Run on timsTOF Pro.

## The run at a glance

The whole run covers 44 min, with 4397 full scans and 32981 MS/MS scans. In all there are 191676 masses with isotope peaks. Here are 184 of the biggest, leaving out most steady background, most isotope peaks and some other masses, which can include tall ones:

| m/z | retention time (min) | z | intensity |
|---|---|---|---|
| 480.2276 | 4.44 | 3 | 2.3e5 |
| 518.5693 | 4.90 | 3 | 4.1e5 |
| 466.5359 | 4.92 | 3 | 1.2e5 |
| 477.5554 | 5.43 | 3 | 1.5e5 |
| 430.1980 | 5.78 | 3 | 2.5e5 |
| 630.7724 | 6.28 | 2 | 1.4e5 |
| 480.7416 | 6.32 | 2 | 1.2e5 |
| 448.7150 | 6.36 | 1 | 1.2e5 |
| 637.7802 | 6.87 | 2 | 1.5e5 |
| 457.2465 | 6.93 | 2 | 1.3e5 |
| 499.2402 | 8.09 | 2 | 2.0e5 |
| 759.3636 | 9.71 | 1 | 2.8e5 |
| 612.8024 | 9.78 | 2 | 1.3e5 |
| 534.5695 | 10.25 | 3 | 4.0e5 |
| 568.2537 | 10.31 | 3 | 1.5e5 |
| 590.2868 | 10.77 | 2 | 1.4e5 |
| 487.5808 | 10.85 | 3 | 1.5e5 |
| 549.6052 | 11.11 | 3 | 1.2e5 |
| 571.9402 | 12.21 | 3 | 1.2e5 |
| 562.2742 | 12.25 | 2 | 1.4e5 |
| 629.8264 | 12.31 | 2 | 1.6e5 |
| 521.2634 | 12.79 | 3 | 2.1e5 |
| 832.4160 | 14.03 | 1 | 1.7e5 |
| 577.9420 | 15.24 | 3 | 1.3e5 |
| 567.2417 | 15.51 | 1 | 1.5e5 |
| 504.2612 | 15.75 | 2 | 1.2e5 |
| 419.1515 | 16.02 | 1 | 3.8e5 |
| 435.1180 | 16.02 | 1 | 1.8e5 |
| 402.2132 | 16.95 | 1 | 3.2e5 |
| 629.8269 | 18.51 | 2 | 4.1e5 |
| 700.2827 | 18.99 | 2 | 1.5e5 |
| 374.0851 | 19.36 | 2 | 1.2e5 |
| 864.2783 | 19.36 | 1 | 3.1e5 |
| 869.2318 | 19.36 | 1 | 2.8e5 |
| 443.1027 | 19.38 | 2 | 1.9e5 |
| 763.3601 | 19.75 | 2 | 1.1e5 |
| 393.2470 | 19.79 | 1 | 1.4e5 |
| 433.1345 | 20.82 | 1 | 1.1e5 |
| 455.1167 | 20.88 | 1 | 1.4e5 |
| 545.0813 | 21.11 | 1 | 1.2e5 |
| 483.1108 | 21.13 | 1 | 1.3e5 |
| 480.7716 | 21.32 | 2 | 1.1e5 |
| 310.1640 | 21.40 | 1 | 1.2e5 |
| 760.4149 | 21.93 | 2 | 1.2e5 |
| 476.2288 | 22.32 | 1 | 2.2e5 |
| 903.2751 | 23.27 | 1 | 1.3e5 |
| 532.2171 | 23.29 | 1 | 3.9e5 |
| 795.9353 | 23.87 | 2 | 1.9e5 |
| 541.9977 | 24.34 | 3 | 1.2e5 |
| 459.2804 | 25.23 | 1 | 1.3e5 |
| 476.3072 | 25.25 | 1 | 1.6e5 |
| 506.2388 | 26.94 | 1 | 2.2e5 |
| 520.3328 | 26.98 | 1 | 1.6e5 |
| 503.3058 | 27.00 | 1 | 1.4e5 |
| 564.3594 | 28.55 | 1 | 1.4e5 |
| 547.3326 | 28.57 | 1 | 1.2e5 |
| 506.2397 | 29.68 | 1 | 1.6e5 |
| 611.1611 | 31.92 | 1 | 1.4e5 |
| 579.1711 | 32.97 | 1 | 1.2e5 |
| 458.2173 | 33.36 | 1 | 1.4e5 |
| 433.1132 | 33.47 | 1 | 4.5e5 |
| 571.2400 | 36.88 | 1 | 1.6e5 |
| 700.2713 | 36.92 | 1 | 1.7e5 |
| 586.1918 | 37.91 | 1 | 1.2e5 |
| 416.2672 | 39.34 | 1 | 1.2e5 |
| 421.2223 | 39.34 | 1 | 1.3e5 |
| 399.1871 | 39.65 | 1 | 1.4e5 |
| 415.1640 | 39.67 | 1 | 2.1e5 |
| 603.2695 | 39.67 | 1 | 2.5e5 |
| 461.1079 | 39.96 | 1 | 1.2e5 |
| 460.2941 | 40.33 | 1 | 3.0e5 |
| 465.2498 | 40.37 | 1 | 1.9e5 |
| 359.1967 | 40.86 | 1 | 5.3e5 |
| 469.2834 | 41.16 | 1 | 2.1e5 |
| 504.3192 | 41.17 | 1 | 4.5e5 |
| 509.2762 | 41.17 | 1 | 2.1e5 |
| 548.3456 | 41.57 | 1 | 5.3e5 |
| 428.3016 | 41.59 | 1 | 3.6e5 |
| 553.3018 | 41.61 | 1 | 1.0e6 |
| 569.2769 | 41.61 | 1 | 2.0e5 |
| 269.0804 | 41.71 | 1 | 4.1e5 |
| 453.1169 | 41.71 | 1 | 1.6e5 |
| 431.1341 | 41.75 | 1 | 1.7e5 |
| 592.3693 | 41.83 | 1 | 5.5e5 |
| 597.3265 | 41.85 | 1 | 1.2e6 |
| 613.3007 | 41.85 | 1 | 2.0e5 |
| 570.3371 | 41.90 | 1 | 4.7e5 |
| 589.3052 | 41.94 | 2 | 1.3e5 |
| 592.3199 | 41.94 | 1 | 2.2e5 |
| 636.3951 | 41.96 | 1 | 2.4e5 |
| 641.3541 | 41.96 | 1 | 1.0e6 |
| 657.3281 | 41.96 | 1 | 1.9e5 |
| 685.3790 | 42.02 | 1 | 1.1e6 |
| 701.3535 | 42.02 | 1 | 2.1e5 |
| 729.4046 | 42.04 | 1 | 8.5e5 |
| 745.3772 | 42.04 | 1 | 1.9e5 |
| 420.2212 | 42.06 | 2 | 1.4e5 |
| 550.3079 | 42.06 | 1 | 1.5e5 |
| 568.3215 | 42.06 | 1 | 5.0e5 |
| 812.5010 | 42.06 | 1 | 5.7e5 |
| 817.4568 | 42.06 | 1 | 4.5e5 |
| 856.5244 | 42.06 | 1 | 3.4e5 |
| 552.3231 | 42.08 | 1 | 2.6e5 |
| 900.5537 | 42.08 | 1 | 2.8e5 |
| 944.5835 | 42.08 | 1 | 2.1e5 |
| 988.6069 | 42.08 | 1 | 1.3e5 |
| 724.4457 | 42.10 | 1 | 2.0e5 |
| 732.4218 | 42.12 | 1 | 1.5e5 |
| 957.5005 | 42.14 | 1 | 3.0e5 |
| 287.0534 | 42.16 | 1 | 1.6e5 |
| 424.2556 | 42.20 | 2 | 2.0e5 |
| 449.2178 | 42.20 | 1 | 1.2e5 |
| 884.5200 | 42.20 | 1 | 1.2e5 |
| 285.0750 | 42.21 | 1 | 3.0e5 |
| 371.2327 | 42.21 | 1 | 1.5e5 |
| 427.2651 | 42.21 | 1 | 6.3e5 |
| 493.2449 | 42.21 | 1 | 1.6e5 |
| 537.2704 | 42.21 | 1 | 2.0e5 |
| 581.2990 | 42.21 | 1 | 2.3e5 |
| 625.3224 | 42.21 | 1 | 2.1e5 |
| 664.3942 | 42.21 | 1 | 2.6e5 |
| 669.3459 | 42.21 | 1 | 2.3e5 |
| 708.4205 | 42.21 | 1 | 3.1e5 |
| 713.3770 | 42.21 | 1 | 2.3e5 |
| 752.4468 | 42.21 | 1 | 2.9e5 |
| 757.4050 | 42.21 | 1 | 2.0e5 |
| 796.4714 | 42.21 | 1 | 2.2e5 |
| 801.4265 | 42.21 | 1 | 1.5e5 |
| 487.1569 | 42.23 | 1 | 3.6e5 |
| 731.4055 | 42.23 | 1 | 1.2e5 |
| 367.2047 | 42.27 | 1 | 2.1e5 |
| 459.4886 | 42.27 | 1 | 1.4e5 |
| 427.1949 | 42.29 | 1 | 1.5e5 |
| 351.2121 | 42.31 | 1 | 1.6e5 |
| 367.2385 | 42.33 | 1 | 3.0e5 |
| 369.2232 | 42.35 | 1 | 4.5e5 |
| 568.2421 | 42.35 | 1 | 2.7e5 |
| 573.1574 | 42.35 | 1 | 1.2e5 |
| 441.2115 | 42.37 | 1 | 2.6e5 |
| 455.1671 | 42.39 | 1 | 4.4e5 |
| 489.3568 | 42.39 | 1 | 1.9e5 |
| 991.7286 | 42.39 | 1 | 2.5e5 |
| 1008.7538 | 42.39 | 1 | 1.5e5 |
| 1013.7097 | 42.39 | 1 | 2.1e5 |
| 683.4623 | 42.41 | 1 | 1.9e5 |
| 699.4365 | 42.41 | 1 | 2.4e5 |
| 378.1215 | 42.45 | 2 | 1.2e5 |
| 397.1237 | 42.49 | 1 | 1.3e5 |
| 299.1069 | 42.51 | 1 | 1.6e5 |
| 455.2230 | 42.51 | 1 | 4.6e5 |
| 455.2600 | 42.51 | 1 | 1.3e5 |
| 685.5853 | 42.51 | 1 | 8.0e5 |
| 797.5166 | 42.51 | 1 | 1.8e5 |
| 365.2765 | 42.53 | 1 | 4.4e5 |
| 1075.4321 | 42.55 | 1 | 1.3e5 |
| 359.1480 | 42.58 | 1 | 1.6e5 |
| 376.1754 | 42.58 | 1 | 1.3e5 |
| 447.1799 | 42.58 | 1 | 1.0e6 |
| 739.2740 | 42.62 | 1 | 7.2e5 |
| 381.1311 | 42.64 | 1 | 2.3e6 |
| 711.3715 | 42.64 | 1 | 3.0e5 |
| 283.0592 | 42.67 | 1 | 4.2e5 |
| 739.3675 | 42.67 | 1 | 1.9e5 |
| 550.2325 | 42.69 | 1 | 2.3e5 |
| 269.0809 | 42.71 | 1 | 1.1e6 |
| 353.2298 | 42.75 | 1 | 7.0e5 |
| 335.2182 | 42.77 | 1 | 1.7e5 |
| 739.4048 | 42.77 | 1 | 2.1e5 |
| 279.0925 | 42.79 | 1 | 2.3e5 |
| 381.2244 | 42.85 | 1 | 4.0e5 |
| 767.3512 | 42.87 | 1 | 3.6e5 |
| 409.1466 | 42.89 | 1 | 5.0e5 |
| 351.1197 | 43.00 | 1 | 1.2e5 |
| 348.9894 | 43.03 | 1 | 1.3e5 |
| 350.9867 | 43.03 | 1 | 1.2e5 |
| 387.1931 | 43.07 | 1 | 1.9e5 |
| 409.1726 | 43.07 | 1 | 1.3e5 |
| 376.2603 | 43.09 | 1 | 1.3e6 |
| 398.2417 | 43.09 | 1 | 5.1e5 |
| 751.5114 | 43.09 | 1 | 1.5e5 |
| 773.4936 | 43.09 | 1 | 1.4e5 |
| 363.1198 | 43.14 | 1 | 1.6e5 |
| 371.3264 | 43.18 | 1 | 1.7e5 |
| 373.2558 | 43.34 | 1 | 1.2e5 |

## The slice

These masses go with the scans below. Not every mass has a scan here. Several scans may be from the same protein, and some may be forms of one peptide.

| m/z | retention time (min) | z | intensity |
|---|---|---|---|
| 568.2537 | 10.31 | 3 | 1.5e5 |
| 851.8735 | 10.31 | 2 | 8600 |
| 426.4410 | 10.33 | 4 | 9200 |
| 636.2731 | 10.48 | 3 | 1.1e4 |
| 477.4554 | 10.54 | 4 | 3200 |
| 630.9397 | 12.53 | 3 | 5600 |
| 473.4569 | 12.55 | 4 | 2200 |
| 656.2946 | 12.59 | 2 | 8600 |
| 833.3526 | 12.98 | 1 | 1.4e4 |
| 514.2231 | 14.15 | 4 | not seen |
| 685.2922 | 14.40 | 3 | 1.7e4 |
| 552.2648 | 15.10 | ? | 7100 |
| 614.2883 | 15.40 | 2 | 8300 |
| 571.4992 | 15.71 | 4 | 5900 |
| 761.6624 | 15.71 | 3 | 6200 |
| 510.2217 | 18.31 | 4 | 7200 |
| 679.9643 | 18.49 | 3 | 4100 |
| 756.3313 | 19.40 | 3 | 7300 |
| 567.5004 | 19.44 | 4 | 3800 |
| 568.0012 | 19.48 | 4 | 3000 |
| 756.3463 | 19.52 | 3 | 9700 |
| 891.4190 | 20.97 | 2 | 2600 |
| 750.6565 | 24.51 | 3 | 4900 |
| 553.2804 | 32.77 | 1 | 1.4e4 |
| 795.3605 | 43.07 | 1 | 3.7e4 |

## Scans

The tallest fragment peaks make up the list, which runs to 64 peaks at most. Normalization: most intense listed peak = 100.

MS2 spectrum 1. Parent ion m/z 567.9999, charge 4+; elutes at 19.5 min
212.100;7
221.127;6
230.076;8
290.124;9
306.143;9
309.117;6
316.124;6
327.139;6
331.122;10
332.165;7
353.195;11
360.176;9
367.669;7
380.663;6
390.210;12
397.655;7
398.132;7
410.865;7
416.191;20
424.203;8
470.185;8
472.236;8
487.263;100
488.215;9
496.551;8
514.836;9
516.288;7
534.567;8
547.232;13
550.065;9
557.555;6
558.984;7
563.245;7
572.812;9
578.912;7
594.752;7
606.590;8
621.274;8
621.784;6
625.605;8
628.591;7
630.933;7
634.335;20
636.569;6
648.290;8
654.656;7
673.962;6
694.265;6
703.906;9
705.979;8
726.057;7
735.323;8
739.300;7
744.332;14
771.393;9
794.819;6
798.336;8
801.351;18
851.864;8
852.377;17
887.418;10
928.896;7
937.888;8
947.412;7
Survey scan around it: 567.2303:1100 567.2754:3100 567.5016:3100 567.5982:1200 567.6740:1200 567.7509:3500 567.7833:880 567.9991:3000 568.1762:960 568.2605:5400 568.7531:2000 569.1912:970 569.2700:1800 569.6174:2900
ID: QTFGMTNDDQDKDHFPTNR with an M+2 precursor
Certainty: fairly confident
Alternative assignments: none
Source protein: Late embryogenesis abundant protein 2 (O49817)
Labelled peaks: 212.100 b_2-H2O | 230.076 internal ND | 306.143 internal TFG | 390.210 y_3 | 416.191 b_4-H2O | 487.263 y_4 | 496.551 y_12^3+ | 534.567 y_13^3+ | 547.232 b_5-H2O | 563.245 precursor-NH3^4+ | 630.933 y_16^3+ | 634.335 y_5 | 648.290 b_6-H2O | 735.323 y_12-H2O^2+ | 744.332 y_12^2+ | 771.393 y_6 | 801.351 y_13^2+ | 851.864 y_14^2+

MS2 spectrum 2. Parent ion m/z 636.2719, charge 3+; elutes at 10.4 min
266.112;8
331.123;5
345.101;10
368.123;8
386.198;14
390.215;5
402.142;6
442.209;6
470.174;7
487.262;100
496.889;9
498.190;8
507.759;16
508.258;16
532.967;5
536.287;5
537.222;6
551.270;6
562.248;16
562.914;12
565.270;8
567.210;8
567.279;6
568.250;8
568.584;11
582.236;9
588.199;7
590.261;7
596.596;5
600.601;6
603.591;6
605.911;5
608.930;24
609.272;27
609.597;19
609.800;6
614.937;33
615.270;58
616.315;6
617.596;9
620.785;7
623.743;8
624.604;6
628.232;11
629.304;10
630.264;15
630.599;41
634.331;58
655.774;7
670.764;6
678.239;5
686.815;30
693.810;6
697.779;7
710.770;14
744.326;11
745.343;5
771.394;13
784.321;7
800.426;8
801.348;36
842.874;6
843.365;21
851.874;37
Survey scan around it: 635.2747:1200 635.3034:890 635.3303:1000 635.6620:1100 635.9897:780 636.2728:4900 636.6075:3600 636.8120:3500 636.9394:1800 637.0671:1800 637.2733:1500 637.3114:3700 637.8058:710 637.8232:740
ID: GM(ox)TNDDQDKDHFPTNR
Certainty: confident
Alternative assignments: none
Source protein: Late embryogenesis abundant protein 2 (O49817)
Labelled peaks: 331.123 internal TND | 386.198 y_6^2+ | 390.215 y_3 | 402.142 b_4-H2O | 487.262 y_4 | 507.759 y_8^2+ | 508.258 y_8^2+ iso1 | 565.270 y_9^2+ | 568.250 y_14^3+ | 568.584 y_14^3+ iso1 | 614.937 precursor-CH4SO^3+ | 615.270 precursor-CH4SO^3+ iso1 | 616.315 y_5-H2O | 620.785 y_10-NH3^2+ | 628.232 b_11-H2O^2+ | 629.304 y_10^2+ | 630.264 precursor-H2O^3+ | 630.599 precursor-NH3^3+ | 634.331 y_5 | 686.815 y_11^2+ | 710.770 b_12^2+ | 744.326 y_12^2+ | 771.394 y_6 | 801.348 y_13^2+ | 842.874 y_14-H2O^2+ | 843.365 y_14-NH3^2+ | 851.874 y_14^2+

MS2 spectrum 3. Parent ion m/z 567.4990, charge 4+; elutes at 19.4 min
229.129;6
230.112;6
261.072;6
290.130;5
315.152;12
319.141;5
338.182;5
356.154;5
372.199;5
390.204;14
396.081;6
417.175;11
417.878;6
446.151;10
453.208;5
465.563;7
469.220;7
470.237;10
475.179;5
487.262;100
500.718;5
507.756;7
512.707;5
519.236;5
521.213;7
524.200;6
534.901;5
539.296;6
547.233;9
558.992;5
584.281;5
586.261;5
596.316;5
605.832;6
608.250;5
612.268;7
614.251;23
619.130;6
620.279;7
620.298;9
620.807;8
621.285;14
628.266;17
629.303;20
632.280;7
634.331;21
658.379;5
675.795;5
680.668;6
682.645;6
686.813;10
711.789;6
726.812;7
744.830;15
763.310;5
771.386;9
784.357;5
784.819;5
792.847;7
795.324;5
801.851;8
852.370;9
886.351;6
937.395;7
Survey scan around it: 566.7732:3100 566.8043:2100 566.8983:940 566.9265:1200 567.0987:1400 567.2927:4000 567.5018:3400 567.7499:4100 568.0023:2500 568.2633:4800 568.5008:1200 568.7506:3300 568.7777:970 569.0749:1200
Compared with scan 2, this peptide measures about 360.17 Da heavier. The peaks in common include that scan's y_4, y_5, y_6, y_8^2+, y_10^2+ and y_11^2+.
ID: QTFGMTNDDQDKDHFPTNR
Certainty: fairly confident
Alternative assignments: none
Source protein: Late embryogenesis abundant protein 2 (O49817)
Labelled peaks: 230.112 b_2 | 372.199 y_3-H2O | 390.204 y_3 | 417.175 b_4-NH3 | 446.151 internal TNDD | 470.237 y_4-NH3 | 487.262 y_4 | 507.756 y_8^2+ | 547.233 b_5-H2O | 620.298 y_10-H2O^2+ | 629.303 y_10^2+ | 634.331 y_5 | 686.813 y_11^2+ | 763.310 b_7-NH3 | 771.386 y_6 | 792.847 y_13-NH3^2+ | 937.395 y_16-NH3^2+

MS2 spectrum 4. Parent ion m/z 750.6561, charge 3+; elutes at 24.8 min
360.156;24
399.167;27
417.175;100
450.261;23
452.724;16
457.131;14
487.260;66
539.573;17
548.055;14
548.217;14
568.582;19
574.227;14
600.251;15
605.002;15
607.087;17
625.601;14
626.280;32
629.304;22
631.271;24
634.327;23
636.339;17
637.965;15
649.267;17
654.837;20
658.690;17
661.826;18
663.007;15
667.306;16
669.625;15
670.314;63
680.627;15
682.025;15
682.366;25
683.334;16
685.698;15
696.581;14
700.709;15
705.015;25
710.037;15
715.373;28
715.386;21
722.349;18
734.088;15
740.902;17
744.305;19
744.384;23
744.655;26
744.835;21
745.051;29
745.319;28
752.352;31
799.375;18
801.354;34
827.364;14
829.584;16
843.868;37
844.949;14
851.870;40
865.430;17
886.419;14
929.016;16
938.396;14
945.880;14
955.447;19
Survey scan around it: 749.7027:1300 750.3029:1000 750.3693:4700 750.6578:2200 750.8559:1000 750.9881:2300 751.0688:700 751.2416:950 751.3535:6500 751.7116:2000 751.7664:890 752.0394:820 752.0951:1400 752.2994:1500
Against scan 3, the neutral mass is about 17.02 Da lighter. The peaks in common include scan 3's y_4, y_5 and y_10^2+.
ID: (pyro)-QTFGMTNDDQDKDHFPTNR
Certainty: fairly confident
Alternative assignments: none
Source protein: Late embryogenesis abundant protein 2 (O49817)
Labelled peaks: 360.156 b_3 | 399.167 b_4-H2O | 417.175 b_4 | 487.260 y_4 | 548.217 b_5 | 629.304 y_10^2+ | 634.327 y_5 | 649.267 b_6 | 744.655 precursor-H2O^3+ | 801.354 y_13^2+ | 851.870 y_14^2+ | 886.419 y_7

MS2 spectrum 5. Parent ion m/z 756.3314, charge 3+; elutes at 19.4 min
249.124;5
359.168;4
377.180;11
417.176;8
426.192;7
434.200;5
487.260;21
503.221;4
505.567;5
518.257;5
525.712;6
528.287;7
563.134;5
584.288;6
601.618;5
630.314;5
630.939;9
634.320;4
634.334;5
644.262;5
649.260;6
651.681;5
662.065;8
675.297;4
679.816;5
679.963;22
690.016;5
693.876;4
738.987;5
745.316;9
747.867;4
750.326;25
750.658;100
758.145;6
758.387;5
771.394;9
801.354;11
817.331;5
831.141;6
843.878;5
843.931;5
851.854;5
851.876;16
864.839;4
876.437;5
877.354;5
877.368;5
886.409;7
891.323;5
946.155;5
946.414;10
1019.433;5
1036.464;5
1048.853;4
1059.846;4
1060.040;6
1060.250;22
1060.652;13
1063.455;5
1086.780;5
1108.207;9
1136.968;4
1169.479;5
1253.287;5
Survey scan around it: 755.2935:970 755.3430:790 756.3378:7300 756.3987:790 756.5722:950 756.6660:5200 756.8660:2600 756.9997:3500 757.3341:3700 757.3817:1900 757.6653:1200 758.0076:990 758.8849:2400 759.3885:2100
The same neutral mass as scan 3, in a different charge state and at about the same time. Shared peaks include scan 3's y_4, y_5 and y_6.
ID: QTFGMTNDDQDKDHFPTNR
Certainty: confident
Alternative assignments: none
Source protein: Late embryogenesis abundant protein 2 (O49817)
Labelled peaks: 249.124 internal TF | 359.168 b_3-H2O | 377.180 b_3 | 417.176 b_4-NH3 | 434.200 b_4 | 487.260 y_4 | 630.939 y_16^3+ | 634.334 y_5 | 649.260 b_6-NH3 | 679.963 y_17^3+ | 750.326 precursor-H2O^3+ | 750.658 precursor-NH3^3+ | 771.394 y_6 | 801.354 y_13^2+ | 817.331 b_14^2+ | 851.876 y_14^2+ | 877.354 b_8-H2O | 886.409 y_7 | 1019.433 y_17^2+

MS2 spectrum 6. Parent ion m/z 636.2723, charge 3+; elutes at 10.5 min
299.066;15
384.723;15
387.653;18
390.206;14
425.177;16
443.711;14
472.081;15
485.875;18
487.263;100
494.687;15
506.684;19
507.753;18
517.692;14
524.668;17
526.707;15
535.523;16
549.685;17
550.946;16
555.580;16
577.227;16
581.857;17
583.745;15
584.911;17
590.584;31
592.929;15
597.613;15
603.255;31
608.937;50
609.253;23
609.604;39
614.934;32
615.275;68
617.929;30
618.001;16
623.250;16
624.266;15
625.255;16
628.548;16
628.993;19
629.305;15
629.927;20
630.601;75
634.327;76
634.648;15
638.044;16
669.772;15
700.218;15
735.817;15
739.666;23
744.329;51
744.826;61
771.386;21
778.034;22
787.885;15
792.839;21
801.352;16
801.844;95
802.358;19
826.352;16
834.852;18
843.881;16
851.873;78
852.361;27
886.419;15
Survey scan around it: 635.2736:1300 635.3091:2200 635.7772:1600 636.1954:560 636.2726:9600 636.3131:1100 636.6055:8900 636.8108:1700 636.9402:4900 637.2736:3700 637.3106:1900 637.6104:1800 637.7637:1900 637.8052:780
The same precursor as scan 2 and at about the same time. The peaks in common include scan 2's y_4, y_5, y_6, y_8^2+, y_10^2+, y_12^2+, y_13^2+ and y_14^2+.
ID: GM(ox)TNDDQDKDHFPTNR
Certainty: confident
Alternative assignments: none
Source protein: Late embryogenesis abundant protein 2 (O49817)
Labelled peaks: 390.206 y_3 | 443.711 y_7^2+ | 487.263 y_4 | 507.753 y_8^2+ | 614.934 precursor-CH4SO^3+ | 629.305 y_10^2+ | 630.601 precursor-NH3^3+ | 634.327 y_5 | 735.817 y_12-NH3^2+ | 744.329 y_12^2+ | 744.826 y_12^2+ iso1 | 771.386 y_6 | 792.839 y_13-NH3^2+ | 801.352 y_13^2+ | 851.873 y_14^2+ | 886.419 y_7

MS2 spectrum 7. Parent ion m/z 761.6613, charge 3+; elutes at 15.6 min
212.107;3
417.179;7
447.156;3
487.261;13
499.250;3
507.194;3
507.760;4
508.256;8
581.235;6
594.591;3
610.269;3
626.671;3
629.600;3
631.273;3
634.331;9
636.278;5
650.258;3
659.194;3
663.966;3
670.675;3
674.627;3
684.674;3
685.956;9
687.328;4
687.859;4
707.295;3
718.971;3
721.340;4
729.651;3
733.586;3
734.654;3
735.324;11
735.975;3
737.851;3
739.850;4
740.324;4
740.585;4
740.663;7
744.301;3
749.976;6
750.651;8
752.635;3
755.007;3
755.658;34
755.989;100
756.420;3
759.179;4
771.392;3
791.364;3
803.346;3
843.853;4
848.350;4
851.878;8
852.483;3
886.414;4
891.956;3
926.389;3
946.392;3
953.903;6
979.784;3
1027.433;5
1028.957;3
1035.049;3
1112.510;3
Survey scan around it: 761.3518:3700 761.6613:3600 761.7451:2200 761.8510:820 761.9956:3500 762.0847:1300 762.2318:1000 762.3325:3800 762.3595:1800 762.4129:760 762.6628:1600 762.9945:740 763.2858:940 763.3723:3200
Compared with scan 5, this peptide measures about 15.99 Da heavier. The peaks in common include scan 5's y_4, y_5, y_6, y_7 and y_14^2+. Shifted by that mass, divided by the ion's charge: scan 5's y_17^2+ to 1027.433.
ID: QTFGM(ox)TNDDQDKDHFPTNR
Certainty: fairly confident
Alternative assignments: none
Source protein: Late embryogenesis abundant protein 2 (O49817)
Labelled peaks: 212.107 b_2-H2O | 417.179 b_4-NH3 | 487.261 y_4 | 499.250 y_8-NH3^2+ | 507.760 y_8^2+ | 581.235 b_5 | 634.331 y_5 | 735.324 y_12-H2O^2+ | 740.324 precursor-CH4SO^3+ | 740.663 precursor-CH4SO^3+ iso1 | 755.658 precursor-H2O^3+ | 755.989 precursor-NH3^3+ | 771.392 y_6 | 851.878 y_14^2+ | 886.414 y_7 | 953.903 y_16^2+ | 1027.433 y_17^2+ | 1112.510 y_9-NH3

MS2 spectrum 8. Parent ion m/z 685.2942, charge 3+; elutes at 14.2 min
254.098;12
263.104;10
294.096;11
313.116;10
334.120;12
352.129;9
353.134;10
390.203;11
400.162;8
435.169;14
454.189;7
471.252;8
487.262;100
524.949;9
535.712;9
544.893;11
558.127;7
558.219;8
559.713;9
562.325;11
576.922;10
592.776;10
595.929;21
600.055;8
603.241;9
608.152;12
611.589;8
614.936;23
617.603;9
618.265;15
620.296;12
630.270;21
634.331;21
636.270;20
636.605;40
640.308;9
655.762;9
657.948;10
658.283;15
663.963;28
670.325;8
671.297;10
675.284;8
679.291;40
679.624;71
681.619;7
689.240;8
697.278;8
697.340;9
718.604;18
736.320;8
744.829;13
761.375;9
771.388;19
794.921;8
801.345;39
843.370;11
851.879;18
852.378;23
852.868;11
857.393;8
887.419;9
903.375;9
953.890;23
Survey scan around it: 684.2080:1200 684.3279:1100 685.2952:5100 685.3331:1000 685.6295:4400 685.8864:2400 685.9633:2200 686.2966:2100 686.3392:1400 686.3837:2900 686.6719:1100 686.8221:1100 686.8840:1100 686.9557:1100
Relative to scan 6, the neutral mass is about 147.07 Da heavier. Recurring here: scan 6's y_3, y_4, y_5, y_6, y_13^2+ and y_14^2+.
ID: FGM(ox)TNDDQDKDHFPTNR
Certainty: fairly confident
Alternative assignments: none
Source protein: Late embryogenesis abundant protein 2 (O49817)
Labelled peaks: 334.120 b_3-H2O | 352.129 b_3 | 390.203 y_3 | 400.162 internal DHF | 435.169 b_4-H2O | 487.262 y_4 | 620.296 y_10-H2O^2+ | 634.331 y_5 | 636.270 y_16^3+ | 636.605 y_16^3+ iso1 | 663.963 precursor-CH4SO^3+ | 679.291 precursor-H2O^3+ | 679.624 precursor-NH3^3+ | 771.388 y_6 | 801.345 y_13^2+ | 843.370 y_14-NH3^2+ | 851.879 y_14^2+ | 852.378 y_14^2+ iso1 | 953.890 y_16^2+

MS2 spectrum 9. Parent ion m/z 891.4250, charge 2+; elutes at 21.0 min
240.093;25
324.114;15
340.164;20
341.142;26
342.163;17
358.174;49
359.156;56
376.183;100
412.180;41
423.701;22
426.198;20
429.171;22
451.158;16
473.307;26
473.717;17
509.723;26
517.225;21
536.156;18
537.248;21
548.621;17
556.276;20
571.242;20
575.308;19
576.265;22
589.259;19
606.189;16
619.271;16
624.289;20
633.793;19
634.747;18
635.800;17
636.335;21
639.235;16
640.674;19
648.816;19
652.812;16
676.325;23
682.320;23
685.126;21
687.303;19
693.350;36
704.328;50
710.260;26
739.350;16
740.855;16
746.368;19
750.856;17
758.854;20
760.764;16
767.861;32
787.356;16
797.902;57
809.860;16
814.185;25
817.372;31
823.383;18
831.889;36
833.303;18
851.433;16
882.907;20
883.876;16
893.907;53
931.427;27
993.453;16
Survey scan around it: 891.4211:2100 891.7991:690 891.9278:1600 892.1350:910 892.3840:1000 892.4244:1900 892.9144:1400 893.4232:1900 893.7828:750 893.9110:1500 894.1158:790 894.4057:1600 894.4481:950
ID: ETAQSGKDNSAGFLQQT
Certainty: fairly confident
Alternative assignments: none
Source protein: Late embryogenesis abundant protein 2 (O49817)
Labelled peaks: 358.174 y_3-H2O | 359.156 y_3-NH3 | 376.183 y_3 | 412.180 b_4-H2O | 509.723 b_10^2+ | 517.225 b_5 | 636.335 y_5 | 676.325 y_6-NH3 | 693.350 y_6 | 740.855 y_14^2+ | 758.854 b_15-H2O^2+ | 767.861 b_15^2+ | 817.372 b_8 | 823.383 b_16-NH3^2+ | 831.889 b_16^2+ | 851.433 y_8 | 882.907 precursor-NH3^2+

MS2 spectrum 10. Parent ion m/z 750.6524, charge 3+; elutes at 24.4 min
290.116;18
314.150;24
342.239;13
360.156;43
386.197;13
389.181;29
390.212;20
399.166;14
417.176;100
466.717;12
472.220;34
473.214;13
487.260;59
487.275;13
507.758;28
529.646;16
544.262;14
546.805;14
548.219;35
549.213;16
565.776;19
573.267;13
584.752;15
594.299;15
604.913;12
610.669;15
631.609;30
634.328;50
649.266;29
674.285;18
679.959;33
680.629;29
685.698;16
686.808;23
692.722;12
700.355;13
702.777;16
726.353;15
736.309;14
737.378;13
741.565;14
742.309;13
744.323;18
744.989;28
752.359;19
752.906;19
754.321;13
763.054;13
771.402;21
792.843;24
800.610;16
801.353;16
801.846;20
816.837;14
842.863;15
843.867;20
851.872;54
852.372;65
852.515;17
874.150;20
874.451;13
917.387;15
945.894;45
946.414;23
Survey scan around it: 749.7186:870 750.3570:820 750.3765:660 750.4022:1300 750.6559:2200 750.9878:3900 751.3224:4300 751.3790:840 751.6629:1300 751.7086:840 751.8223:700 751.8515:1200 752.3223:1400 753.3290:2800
Same precursor as scan 4 and at about the same time. The peaks in common include scan 4's b_3, b_4, b_5, b_6, y_4, y_5, y_13^2+ and y_14^2+.
ID: (pyro)-QTFGMTNDDQDKDHFPTNR
Certainty: confident
Alternative assignments: none
Source protein: Late embryogenesis abundant protein 2 (O49817)
Labelled peaks: 290.116 internal GMT | 360.156 b_3 | 386.197 y_6^2+ | 389.181 a_4 | 390.212 y_3 | 399.166 b_4-H2O | 417.176 b_4 | 487.260 y_4 | 507.758 y_8^2+ | 548.219 b_5 | 634.328 y_5 | 649.266 b_6 | 679.959 y_17^3+ | 686.808 y_11^2+ | 744.323 y_12^2+ | 744.989 precursor-NH3^3+ | 771.402 y_6 | 792.843 y_13-NH3^2+ | 801.353 y_13^2+ | 842.863 y_14-H2O^2+ | 851.872 y_14^2+ | 852.372 y_14^2+ iso1 | 917.387 y_15^2+ | 945.894 y_16^2+

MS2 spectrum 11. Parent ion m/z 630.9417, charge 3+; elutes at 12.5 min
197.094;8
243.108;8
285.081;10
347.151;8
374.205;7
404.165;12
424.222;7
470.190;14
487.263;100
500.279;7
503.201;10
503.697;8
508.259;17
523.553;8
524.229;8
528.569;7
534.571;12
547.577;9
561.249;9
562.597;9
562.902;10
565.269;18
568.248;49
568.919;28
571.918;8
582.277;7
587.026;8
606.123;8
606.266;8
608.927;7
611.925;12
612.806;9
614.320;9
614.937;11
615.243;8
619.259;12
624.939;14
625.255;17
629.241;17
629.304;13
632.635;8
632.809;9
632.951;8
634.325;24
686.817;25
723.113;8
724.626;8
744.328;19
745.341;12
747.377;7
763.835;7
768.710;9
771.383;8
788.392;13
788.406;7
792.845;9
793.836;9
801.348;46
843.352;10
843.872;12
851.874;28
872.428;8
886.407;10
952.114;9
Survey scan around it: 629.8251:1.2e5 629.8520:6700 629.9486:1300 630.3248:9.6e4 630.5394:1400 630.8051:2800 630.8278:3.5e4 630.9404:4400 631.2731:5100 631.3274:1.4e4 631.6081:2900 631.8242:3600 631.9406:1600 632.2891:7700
Relative to scan 2, the neutral mass is about 15.99 Da lighter. Recurring here: scan 2's y_6, y_9^2+, y_10^2+, y_11^2+, y_12^2+, y_13^2+, y_14^2+ and y_14^3+.
ID: GMTNDDQDKDHFPTNR
Certainty: confident
Alternative assignments: none
Source protein: Late embryogenesis abundant protein 2 (O49817)
Labelled peaks: 404.165 b_4 | 487.263 y_4 | 503.201 b_9^2+ | 534.571 y_13^3+ | 565.269 y_9^2+ | 568.248 y_14^3+ | 624.939 precursor-H2O^3+ | 625.255 precursor-NH3^3+ | 629.241 b_11^2+ | 629.304 y_10^2+ | 634.325 y_5 | 686.817 y_11^2+ | 744.328 y_12^2+ | 771.383 y_6 | 792.845 y_13-NH3^2+ | 801.348 y_13^2+ | 843.352 y_14-NH3^2+ | 851.874 y_14^2+ | 886.407 y_7

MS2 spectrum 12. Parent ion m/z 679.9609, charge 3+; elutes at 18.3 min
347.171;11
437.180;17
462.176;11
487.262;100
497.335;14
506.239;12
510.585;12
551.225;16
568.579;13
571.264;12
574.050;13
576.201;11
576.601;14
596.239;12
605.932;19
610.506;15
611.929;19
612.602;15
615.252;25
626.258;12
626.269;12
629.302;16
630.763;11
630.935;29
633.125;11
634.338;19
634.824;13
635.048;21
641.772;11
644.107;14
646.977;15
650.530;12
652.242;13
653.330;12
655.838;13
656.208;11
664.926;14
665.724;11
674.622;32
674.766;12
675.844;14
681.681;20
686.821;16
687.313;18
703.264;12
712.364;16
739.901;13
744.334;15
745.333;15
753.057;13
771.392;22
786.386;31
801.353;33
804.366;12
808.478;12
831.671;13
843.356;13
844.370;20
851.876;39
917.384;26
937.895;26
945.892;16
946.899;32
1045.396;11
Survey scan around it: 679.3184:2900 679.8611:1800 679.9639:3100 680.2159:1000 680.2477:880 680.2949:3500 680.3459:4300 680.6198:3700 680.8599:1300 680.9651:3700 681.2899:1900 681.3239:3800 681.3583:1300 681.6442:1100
Relative to scan 8, the neutral mass is about 16.00 Da lighter. The peaks in common include scan 8's y_4, y_5, y_6, y_13^2+ and y_14^2+. Moved by the same mass, divided by the ion's charge: that scan's y_16^2+ to 945.892.
ID: FGMTNDDQDKDHFPTNR
Certainty: confident
Alternative assignments: none
Source protein: Late embryogenesis abundant protein 2 (O49817)
Labelled peaks: 437.180 b_4 | 487.262 y_4 | 551.225 b_5 | 611.929 y_15^3+ | 629.302 y_10^2+ | 634.338 y_5 | 686.821 y_11^2+ | 744.334 y_12^2+ | 771.392 y_6 | 801.353 y_13^2+ | 843.356 y_14-NH3^2+ | 851.876 y_14^2+ | 917.384 y_15^2+ | 945.892 y_16^2+

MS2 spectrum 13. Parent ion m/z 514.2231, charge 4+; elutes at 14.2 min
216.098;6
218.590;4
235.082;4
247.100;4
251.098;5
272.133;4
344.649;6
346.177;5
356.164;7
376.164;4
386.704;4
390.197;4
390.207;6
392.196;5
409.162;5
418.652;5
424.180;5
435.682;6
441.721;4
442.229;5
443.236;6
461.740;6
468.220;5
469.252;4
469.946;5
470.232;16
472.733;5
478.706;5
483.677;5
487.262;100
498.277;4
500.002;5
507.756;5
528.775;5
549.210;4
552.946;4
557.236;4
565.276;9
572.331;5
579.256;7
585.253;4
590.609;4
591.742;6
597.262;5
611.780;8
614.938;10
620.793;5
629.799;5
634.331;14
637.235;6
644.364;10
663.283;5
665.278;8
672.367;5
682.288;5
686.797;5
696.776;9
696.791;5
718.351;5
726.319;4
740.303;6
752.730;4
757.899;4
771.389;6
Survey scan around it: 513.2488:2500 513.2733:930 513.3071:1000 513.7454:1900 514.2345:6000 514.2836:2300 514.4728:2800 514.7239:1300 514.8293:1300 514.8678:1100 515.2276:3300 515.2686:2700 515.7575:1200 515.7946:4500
The same neutral mass as scan 8, in a different charge state and at about the same time. Recurring here: that scan's y_3, y_4, y_5 and y_6.
ID: FGM(ox)TNDDQDKDHFPTNR
Certainty: fairly confident
Alternative assignments: none
Source protein: Late embryogenesis abundant protein 2 (O49817)
Labelled peaks: 272.133 y_2-NH3 | 346.177 internal FPT | 390.207 y_3 | 469.252 y_4-H2O | 470.232 y_4-NH3 | 487.262 y_4 | 507.756 y_8^2+ | 549.210 b_5-H2O | 565.276 y_9^2+ | 620.793 y_10-NH3^2+ | 634.331 y_5 | 771.389 y_6

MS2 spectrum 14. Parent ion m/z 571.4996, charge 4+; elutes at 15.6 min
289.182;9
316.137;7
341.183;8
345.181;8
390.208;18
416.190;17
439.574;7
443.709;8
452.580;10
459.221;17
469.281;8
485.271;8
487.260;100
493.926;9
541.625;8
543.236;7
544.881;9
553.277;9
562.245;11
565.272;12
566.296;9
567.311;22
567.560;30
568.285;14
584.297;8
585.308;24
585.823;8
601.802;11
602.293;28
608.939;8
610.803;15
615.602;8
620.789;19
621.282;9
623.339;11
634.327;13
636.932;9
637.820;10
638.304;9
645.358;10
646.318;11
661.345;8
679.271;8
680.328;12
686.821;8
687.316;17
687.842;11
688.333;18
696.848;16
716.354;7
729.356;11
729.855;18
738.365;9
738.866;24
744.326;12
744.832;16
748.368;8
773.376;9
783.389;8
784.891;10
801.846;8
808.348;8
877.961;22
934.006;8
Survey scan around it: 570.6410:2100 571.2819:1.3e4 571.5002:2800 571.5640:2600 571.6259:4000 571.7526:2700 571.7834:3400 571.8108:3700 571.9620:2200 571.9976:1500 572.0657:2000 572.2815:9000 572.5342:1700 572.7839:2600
Relative to scan 3, this peptide measures about 16.00 Da heavier. Shared peaks include that scan's y_3, y_4 and y_5.
ID: QTFGM(ox)TNDDQDKDHFPTNR
Certainty: fairly confident
Alternative assignments: none
Source protein: Late embryogenesis abundant protein 2 (O49817)
Labelled peaks: 390.208 y_3 | 416.190 b_4-H2O | 443.709 y_7^2+ | 487.260 y_4 | 565.272 y_9^2+ | 620.789 y_10-NH3^2+ | 634.327 y_5 | 744.326 y_12^2+ | 744.832 y_12^2+ iso1

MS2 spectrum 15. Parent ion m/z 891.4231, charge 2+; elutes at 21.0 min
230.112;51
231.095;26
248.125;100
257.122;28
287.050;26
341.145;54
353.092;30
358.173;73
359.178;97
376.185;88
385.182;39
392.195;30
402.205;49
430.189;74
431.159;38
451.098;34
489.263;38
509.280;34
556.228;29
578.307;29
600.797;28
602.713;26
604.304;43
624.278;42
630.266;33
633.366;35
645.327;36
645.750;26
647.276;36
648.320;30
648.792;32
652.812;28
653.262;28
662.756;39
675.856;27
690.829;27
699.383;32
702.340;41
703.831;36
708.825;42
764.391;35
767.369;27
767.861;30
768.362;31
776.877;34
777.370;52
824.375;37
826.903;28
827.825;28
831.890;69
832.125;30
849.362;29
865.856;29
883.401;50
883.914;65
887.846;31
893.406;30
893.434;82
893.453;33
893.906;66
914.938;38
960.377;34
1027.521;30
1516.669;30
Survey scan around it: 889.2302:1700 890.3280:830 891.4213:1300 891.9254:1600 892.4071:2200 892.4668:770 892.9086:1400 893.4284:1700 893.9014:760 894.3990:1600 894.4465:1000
Same precursor as scan 9 and at about the same time. Shared peaks include scan 9's b_15^2+, b_16^2+ and y_3.
ID: ETAQSGKDNSAGFLQQT
Certainty: confident
Alternative assignments: none
Source protein: Late embryogenesis abundant protein 2 (O49817)
Labelled peaks: 230.112 y_2-H2O | 231.095 b_2 | 248.125 y_2 | 358.173 y_3-H2O | 376.185 y_3 | 430.189 b_4 | 489.263 y_4 | 556.228 b_6-H2O | 647.276 b_13^2+ | 702.340 b_7 | 703.831 b_14^2+ | 764.391 y_7 | 767.369 y_15-H2O^2+ | 767.861 b_15^2+ | 768.362 b_15^2+ iso1 | 826.903 y_16^2+ | 831.890 b_16^2+

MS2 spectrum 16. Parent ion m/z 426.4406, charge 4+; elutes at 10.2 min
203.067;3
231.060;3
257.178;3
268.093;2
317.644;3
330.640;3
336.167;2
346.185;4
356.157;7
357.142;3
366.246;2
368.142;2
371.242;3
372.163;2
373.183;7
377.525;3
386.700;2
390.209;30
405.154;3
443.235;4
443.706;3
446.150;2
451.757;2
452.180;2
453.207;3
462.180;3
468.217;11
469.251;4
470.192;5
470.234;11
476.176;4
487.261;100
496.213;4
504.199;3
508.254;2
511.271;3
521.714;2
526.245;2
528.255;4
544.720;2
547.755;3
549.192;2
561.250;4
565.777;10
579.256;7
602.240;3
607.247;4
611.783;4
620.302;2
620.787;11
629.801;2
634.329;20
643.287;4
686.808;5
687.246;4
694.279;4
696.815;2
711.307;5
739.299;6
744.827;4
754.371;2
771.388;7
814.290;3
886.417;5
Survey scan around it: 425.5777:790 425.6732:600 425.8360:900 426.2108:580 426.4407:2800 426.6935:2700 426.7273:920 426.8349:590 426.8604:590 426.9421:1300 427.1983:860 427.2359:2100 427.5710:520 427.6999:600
Compared with scan 11, this peptide measures about 188.07 Da lighter. Recurring here: that scan's y_4, y_5, y_6, y_7 and y_11^2+.
ID: TNDDQDKDHFPTNR
Certainty: confident
Alternative assignments: none
Source protein: Late embryogenesis abundant protein 2 (O49817)
Labelled peaks: 203.067 internal DD-CO | 231.060 internal DD | 357.142 b_9^3+ | 373.183 y_3-NH3 | 390.209 y_3 | 443.706 y_7^2+ | 446.150 b_4 | 469.251 y_4-H2O | 470.234 y_4-NH3 | 487.261 y_4 | 496.213 internal DKDH | 528.255 internal KDHF | 620.302 y_10-H2O^2+ | 620.787 y_10-NH3^2+ | 634.329 y_5 | 686.808 y_11^2+ | 754.371 y_6-NH3 | 771.388 y_6 | 886.417 y_7

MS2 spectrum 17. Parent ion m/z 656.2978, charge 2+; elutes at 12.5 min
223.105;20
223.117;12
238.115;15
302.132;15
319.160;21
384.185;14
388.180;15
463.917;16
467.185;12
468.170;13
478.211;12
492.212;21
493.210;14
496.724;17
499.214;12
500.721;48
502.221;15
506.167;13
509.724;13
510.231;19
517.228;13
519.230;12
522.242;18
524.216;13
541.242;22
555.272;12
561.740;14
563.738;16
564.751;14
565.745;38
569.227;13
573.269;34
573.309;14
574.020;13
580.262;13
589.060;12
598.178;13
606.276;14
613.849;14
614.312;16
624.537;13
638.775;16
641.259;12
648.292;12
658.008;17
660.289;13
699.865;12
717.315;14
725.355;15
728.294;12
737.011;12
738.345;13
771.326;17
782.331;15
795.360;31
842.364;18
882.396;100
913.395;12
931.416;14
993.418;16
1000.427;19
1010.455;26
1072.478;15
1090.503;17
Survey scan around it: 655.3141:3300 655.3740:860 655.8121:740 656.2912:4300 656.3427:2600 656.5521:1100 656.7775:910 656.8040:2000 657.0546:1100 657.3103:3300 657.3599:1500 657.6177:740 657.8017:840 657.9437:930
ID: ETAQSGKDNSAGF
Certainty: confident
Alternative assignments: none
Source protein: Late embryogenesis abundant protein 2 (O49817)
Labelled peaks: 223.105 y_2 | 302.132 b_3 | 388.180 internal TAQS | 496.724 y_10-H2O^2+ | 499.214 b_5-H2O | 500.721 b_10-H2O^2+ | 509.724 b_10^2+ | 517.228 b_5 | 541.242 y_11^2+ | 564.751 b_12-H2O^2+ | 738.345 y_7 | 795.360 y_8 | 882.396 y_9 | 913.395 b_9-H2O | 931.416 b_9 | 993.418 y_10-NH3 | 1000.427 b_10-H2O | 1010.455 y_10

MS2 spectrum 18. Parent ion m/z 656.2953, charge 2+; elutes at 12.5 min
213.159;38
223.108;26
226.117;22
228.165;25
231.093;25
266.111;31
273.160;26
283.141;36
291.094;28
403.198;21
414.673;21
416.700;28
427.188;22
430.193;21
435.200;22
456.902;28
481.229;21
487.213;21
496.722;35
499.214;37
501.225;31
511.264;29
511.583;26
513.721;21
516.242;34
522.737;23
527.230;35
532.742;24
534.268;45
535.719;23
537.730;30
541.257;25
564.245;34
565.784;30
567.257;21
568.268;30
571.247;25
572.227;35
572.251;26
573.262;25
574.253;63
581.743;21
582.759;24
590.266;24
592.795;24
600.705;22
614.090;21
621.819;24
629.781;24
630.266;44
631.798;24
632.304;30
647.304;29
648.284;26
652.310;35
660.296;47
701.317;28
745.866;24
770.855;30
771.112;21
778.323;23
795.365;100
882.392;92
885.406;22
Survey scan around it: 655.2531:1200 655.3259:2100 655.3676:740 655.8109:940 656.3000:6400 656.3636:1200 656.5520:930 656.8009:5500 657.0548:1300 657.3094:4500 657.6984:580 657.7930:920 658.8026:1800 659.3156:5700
ID: none found

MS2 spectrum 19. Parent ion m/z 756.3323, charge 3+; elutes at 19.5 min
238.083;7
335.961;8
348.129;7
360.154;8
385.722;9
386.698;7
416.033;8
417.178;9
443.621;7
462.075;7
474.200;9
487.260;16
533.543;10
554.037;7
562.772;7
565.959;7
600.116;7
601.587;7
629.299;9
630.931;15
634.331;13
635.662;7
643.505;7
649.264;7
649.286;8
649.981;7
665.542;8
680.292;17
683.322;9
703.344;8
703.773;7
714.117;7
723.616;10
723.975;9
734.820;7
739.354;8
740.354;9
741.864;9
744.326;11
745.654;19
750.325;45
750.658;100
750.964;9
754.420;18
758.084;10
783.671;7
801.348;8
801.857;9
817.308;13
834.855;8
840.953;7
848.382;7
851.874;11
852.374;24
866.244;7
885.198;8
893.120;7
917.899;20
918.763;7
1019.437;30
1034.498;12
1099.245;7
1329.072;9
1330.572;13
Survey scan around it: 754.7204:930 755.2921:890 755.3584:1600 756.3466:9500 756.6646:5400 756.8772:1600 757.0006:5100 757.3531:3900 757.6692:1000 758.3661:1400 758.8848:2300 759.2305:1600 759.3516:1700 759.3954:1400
The same precursor as scan 5 and at about the same time. Recurring here: scan 5's y_4, y_5, y_13^2+, y_14^2+ and y_17^2+.
ID: QTFGMTNDDQDKDHFPTNR
Certainty: fairly confident
Alternative assignments: none
Source protein: Late embryogenesis abundant protein 2 (O49817)
Labelled peaks: 360.154 b_3-NH3 | 417.178 b_4-NH3 | 487.260 y_4 | 629.299 y_10^2+ | 634.331 y_5 | 649.264 b_6-NH3 | 744.326 y_12^2+ | 750.325 precursor-H2O^3+ | 750.658 precursor-NH3^3+ | 801.348 y_13^2+ | 851.874 y_14^2+ | 1019.437 y_17^2+

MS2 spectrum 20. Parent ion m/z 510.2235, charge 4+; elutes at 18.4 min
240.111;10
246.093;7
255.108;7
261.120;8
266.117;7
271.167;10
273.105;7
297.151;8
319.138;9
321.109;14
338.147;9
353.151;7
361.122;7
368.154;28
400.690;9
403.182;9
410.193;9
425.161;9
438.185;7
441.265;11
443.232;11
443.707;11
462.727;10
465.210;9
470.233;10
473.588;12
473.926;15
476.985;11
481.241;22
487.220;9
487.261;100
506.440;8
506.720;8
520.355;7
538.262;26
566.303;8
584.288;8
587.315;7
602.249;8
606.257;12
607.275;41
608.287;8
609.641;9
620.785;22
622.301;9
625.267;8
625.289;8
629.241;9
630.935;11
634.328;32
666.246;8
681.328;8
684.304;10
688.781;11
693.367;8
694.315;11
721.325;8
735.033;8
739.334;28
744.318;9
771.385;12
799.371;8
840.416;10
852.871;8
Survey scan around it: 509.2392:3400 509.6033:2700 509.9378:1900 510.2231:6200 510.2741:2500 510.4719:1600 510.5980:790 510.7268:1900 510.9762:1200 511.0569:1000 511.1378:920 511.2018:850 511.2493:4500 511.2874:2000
The same neutral mass as scan 12, in a different charge state and at about the same time. Recurring here: scan 12's y_4, y_5, y_6 and y_12^2+.
ID: FGMTNDDQDKDHFPTNR
Certainty: fairly confident
Alternative assignments: none
Source protein: Late embryogenesis abundant protein 2 (O49817)
Labelled peaks: 443.707 y_7^2+ | 470.233 y_4-NH3 | 487.261 y_4 | 620.785 y_10-NH3^2+ | 630.935 y_16^3+ | 634.328 y_5 | 666.246 b_6 | 744.318 y_12^2+ | 771.385 y_6

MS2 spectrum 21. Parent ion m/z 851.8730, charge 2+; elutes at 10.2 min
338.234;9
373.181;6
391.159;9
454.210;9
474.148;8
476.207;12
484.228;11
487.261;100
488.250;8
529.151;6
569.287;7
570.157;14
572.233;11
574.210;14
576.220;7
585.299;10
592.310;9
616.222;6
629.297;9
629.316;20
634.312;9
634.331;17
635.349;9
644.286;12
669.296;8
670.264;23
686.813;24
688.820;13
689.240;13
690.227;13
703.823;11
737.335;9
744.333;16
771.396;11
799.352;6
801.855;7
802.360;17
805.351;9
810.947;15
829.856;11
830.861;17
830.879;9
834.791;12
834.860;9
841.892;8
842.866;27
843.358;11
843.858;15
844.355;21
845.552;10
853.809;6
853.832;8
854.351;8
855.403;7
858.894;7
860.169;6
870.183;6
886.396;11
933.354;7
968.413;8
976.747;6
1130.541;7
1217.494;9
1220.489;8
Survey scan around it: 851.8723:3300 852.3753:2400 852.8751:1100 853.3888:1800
The same neutral mass as scan 16, at another charge and at about the same time. The peaks in common include that scan's y_4, y_5, y_6 and y_11^2+.
ID: TNDDQDKDHFPTNR
Certainty: confident
Alternative assignments: none
Source protein: Late embryogenesis abundant protein 2 (O49817)
Labelled peaks: 373.181 y_3-NH3 | 474.148 internal DDQD | 487.261 y_4 | 574.210 b_5 | 629.297 y_10^2+ | 634.331 y_5 | 686.813 y_11^2+ | 689.240 b_6 | 744.333 y_12^2+ | 771.396 y_6 | 842.866 precursor-H2O^2+ | 843.358 precursor-NH3^2+ | 843.858 precursor-NH3^2+ iso1 | 844.355 precursor-NH3^2+ iso2

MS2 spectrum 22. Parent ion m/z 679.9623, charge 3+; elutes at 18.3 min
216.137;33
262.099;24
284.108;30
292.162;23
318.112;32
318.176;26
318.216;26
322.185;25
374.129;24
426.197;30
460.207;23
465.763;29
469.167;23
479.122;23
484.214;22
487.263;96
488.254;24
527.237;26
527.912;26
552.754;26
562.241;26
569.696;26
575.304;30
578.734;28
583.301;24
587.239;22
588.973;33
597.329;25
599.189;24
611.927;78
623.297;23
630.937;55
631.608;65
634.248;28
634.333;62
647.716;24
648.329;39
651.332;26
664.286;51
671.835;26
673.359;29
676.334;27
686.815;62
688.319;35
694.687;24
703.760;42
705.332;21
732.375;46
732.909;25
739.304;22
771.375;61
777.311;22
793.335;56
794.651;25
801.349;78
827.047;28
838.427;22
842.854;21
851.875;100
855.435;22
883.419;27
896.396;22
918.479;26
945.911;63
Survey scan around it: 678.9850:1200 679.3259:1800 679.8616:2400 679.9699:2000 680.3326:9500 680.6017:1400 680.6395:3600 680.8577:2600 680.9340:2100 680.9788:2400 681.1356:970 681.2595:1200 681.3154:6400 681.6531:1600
The same neutral mass as scan 20, in a different charge state and at about the same time. Recurring here: scan 20's y_4, y_5 and y_16^3+.
ID: FGMTNDDQDKDHFPTNR
Certainty: fairly confident
Alternative assignments: none
Source protein: Late embryogenesis abundant protein 2 (O49817)
Labelled peaks: 487.263 y_4 | 630.937 y_16^3+ | 634.248 b_11^2+ | 634.333 y_5 | 686.815 y_11^2+ | 801.349 y_13^2+ | 851.875 y_14^2+ | 945.911 y_16^2+

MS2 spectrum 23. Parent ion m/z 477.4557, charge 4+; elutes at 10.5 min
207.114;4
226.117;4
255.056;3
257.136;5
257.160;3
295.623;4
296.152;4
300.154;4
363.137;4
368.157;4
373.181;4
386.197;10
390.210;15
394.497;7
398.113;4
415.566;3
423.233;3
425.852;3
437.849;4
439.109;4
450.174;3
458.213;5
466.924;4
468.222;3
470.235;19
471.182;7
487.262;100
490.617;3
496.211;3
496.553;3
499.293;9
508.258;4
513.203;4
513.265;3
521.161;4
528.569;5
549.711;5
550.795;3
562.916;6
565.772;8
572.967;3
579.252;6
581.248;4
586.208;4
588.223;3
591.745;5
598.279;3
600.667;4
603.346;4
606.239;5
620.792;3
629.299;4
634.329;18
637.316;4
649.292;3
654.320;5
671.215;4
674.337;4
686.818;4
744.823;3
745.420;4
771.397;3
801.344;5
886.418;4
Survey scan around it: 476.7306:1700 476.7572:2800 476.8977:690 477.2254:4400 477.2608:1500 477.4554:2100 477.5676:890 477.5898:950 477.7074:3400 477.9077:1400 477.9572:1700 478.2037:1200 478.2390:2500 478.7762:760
Same neutral mass as scan 2, in a different charge state and at about the same time. Shared peaks include scan 2's y_3, y_4, y_5, y_6, y_6^2+, y_10^2+, y_11^2+ and y_13^2+.
ID: GM(ox)TNDDQDKDHFPTNR
Certainty: confident
Alternative assignments: none
Source protein: Late embryogenesis abundant protein 2 (O49817)
Labelled peaks: 373.181 y_3-NH3 | 386.197 y_6^2+ | 390.210 y_3 | 458.213 y_11^3+ | 470.235 y_4-NH3 | 471.182 b_5-CH4SO | 487.262 y_4 | 496.211 internal DKDH | 496.553 y_12^3+ | 586.208 b_6-CH4SO | 620.792 y_10-NH3^2+ | 629.299 y_10^2+ | 634.329 y_5 | 686.818 y_11^2+ | 771.397 y_6 | 801.344 y_13^2+ | 886.418 y_7

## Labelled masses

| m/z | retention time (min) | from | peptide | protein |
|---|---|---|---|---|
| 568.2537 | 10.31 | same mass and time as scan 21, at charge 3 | TNDDQDKDHFPTNR | Late embryogenesis abundant protein 2 (O49817) |
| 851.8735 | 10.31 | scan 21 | TNDDQDKDHFPTNR | Late embryogenesis abundant protein 2 (O49817) |
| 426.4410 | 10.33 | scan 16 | TNDDQDKDHFPTNR | Late embryogenesis abundant protein 2 (O49817) |
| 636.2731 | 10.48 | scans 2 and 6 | GM(ox)TNDDQDKDHFPTNR | Late embryogenesis abundant protein 2 (O49817) |
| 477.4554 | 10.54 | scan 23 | GM(ox)TNDDQDKDHFPTNR | Late embryogenesis abundant protein 2 (O49817) |
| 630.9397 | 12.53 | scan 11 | GMTNDDQDKDHFPTNR | Late embryogenesis abundant protein 2 (O49817) |
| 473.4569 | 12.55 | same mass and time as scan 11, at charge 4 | GMTNDDQDKDHFPTNR | Late embryogenesis abundant protein 2 (O49817) |
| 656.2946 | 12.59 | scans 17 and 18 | ETAQSGKDNSAGF | Late embryogenesis abundant protein 2 (O49817) |
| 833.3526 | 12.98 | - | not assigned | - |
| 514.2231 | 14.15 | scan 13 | FGM(ox)TNDDQDKDHFPTNR | Late embryogenesis abundant protein 2 (O49817) |
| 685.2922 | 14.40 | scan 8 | FGM(ox)TNDDQDKDHFPTNR | Late embryogenesis abundant protein 2 (O49817) |
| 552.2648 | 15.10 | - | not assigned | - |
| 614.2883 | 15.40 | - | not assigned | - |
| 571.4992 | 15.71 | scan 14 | QTFGM(ox)TNDDQDKDHFPTNR | Late embryogenesis abundant protein 2 (O49817) |
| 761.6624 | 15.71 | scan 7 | QTFGM(ox)TNDDQDKDHFPTNR | Late embryogenesis abundant protein 2 (O49817) |
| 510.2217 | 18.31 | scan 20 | FGMTNDDQDKDHFPTNR | Late embryogenesis abundant protein 2 (O49817) |
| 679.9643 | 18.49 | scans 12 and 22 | FGMTNDDQDKDHFPTNR | Late embryogenesis abundant protein 2 (O49817) |
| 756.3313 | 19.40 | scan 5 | QTFGMTNDDQDKDHFPTNR | Late embryogenesis abundant protein 2 (O49817) |
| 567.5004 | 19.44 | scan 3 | QTFGMTNDDQDKDHFPTNR | Late embryogenesis abundant protein 2 (O49817) |
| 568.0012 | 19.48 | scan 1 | QTFGMTNDDQDKDHFPTNR with an M+2 precursor | Late embryogenesis abundant protein 2 (O49817) |
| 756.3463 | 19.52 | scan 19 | QTFGMTNDDQDKDHFPTNR | Late embryogenesis abundant protein 2 (O49817) |
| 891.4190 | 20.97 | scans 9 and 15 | ETAQSGKDNSAGFLQQT | Late embryogenesis abundant protein 2 (O49817) |
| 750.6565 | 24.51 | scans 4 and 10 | (pyro)-QTFGMTNDDQDKDHFPTNR | Late embryogenesis abundant protein 2 (O49817) |
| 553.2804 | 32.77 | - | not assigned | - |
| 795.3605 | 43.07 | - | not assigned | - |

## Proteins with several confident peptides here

- Scans 1, 2, 3, 4, 5, 6, 7, 8, 9, 10, 11, 12, 13, 14, 15, 16, 17, 19, 20, 21, 22 and 23: 6 peptides of Late embryogenesis abundant protein 2 (O49817). These scans cover residues 103-119 and 136-154 of its 155 residues.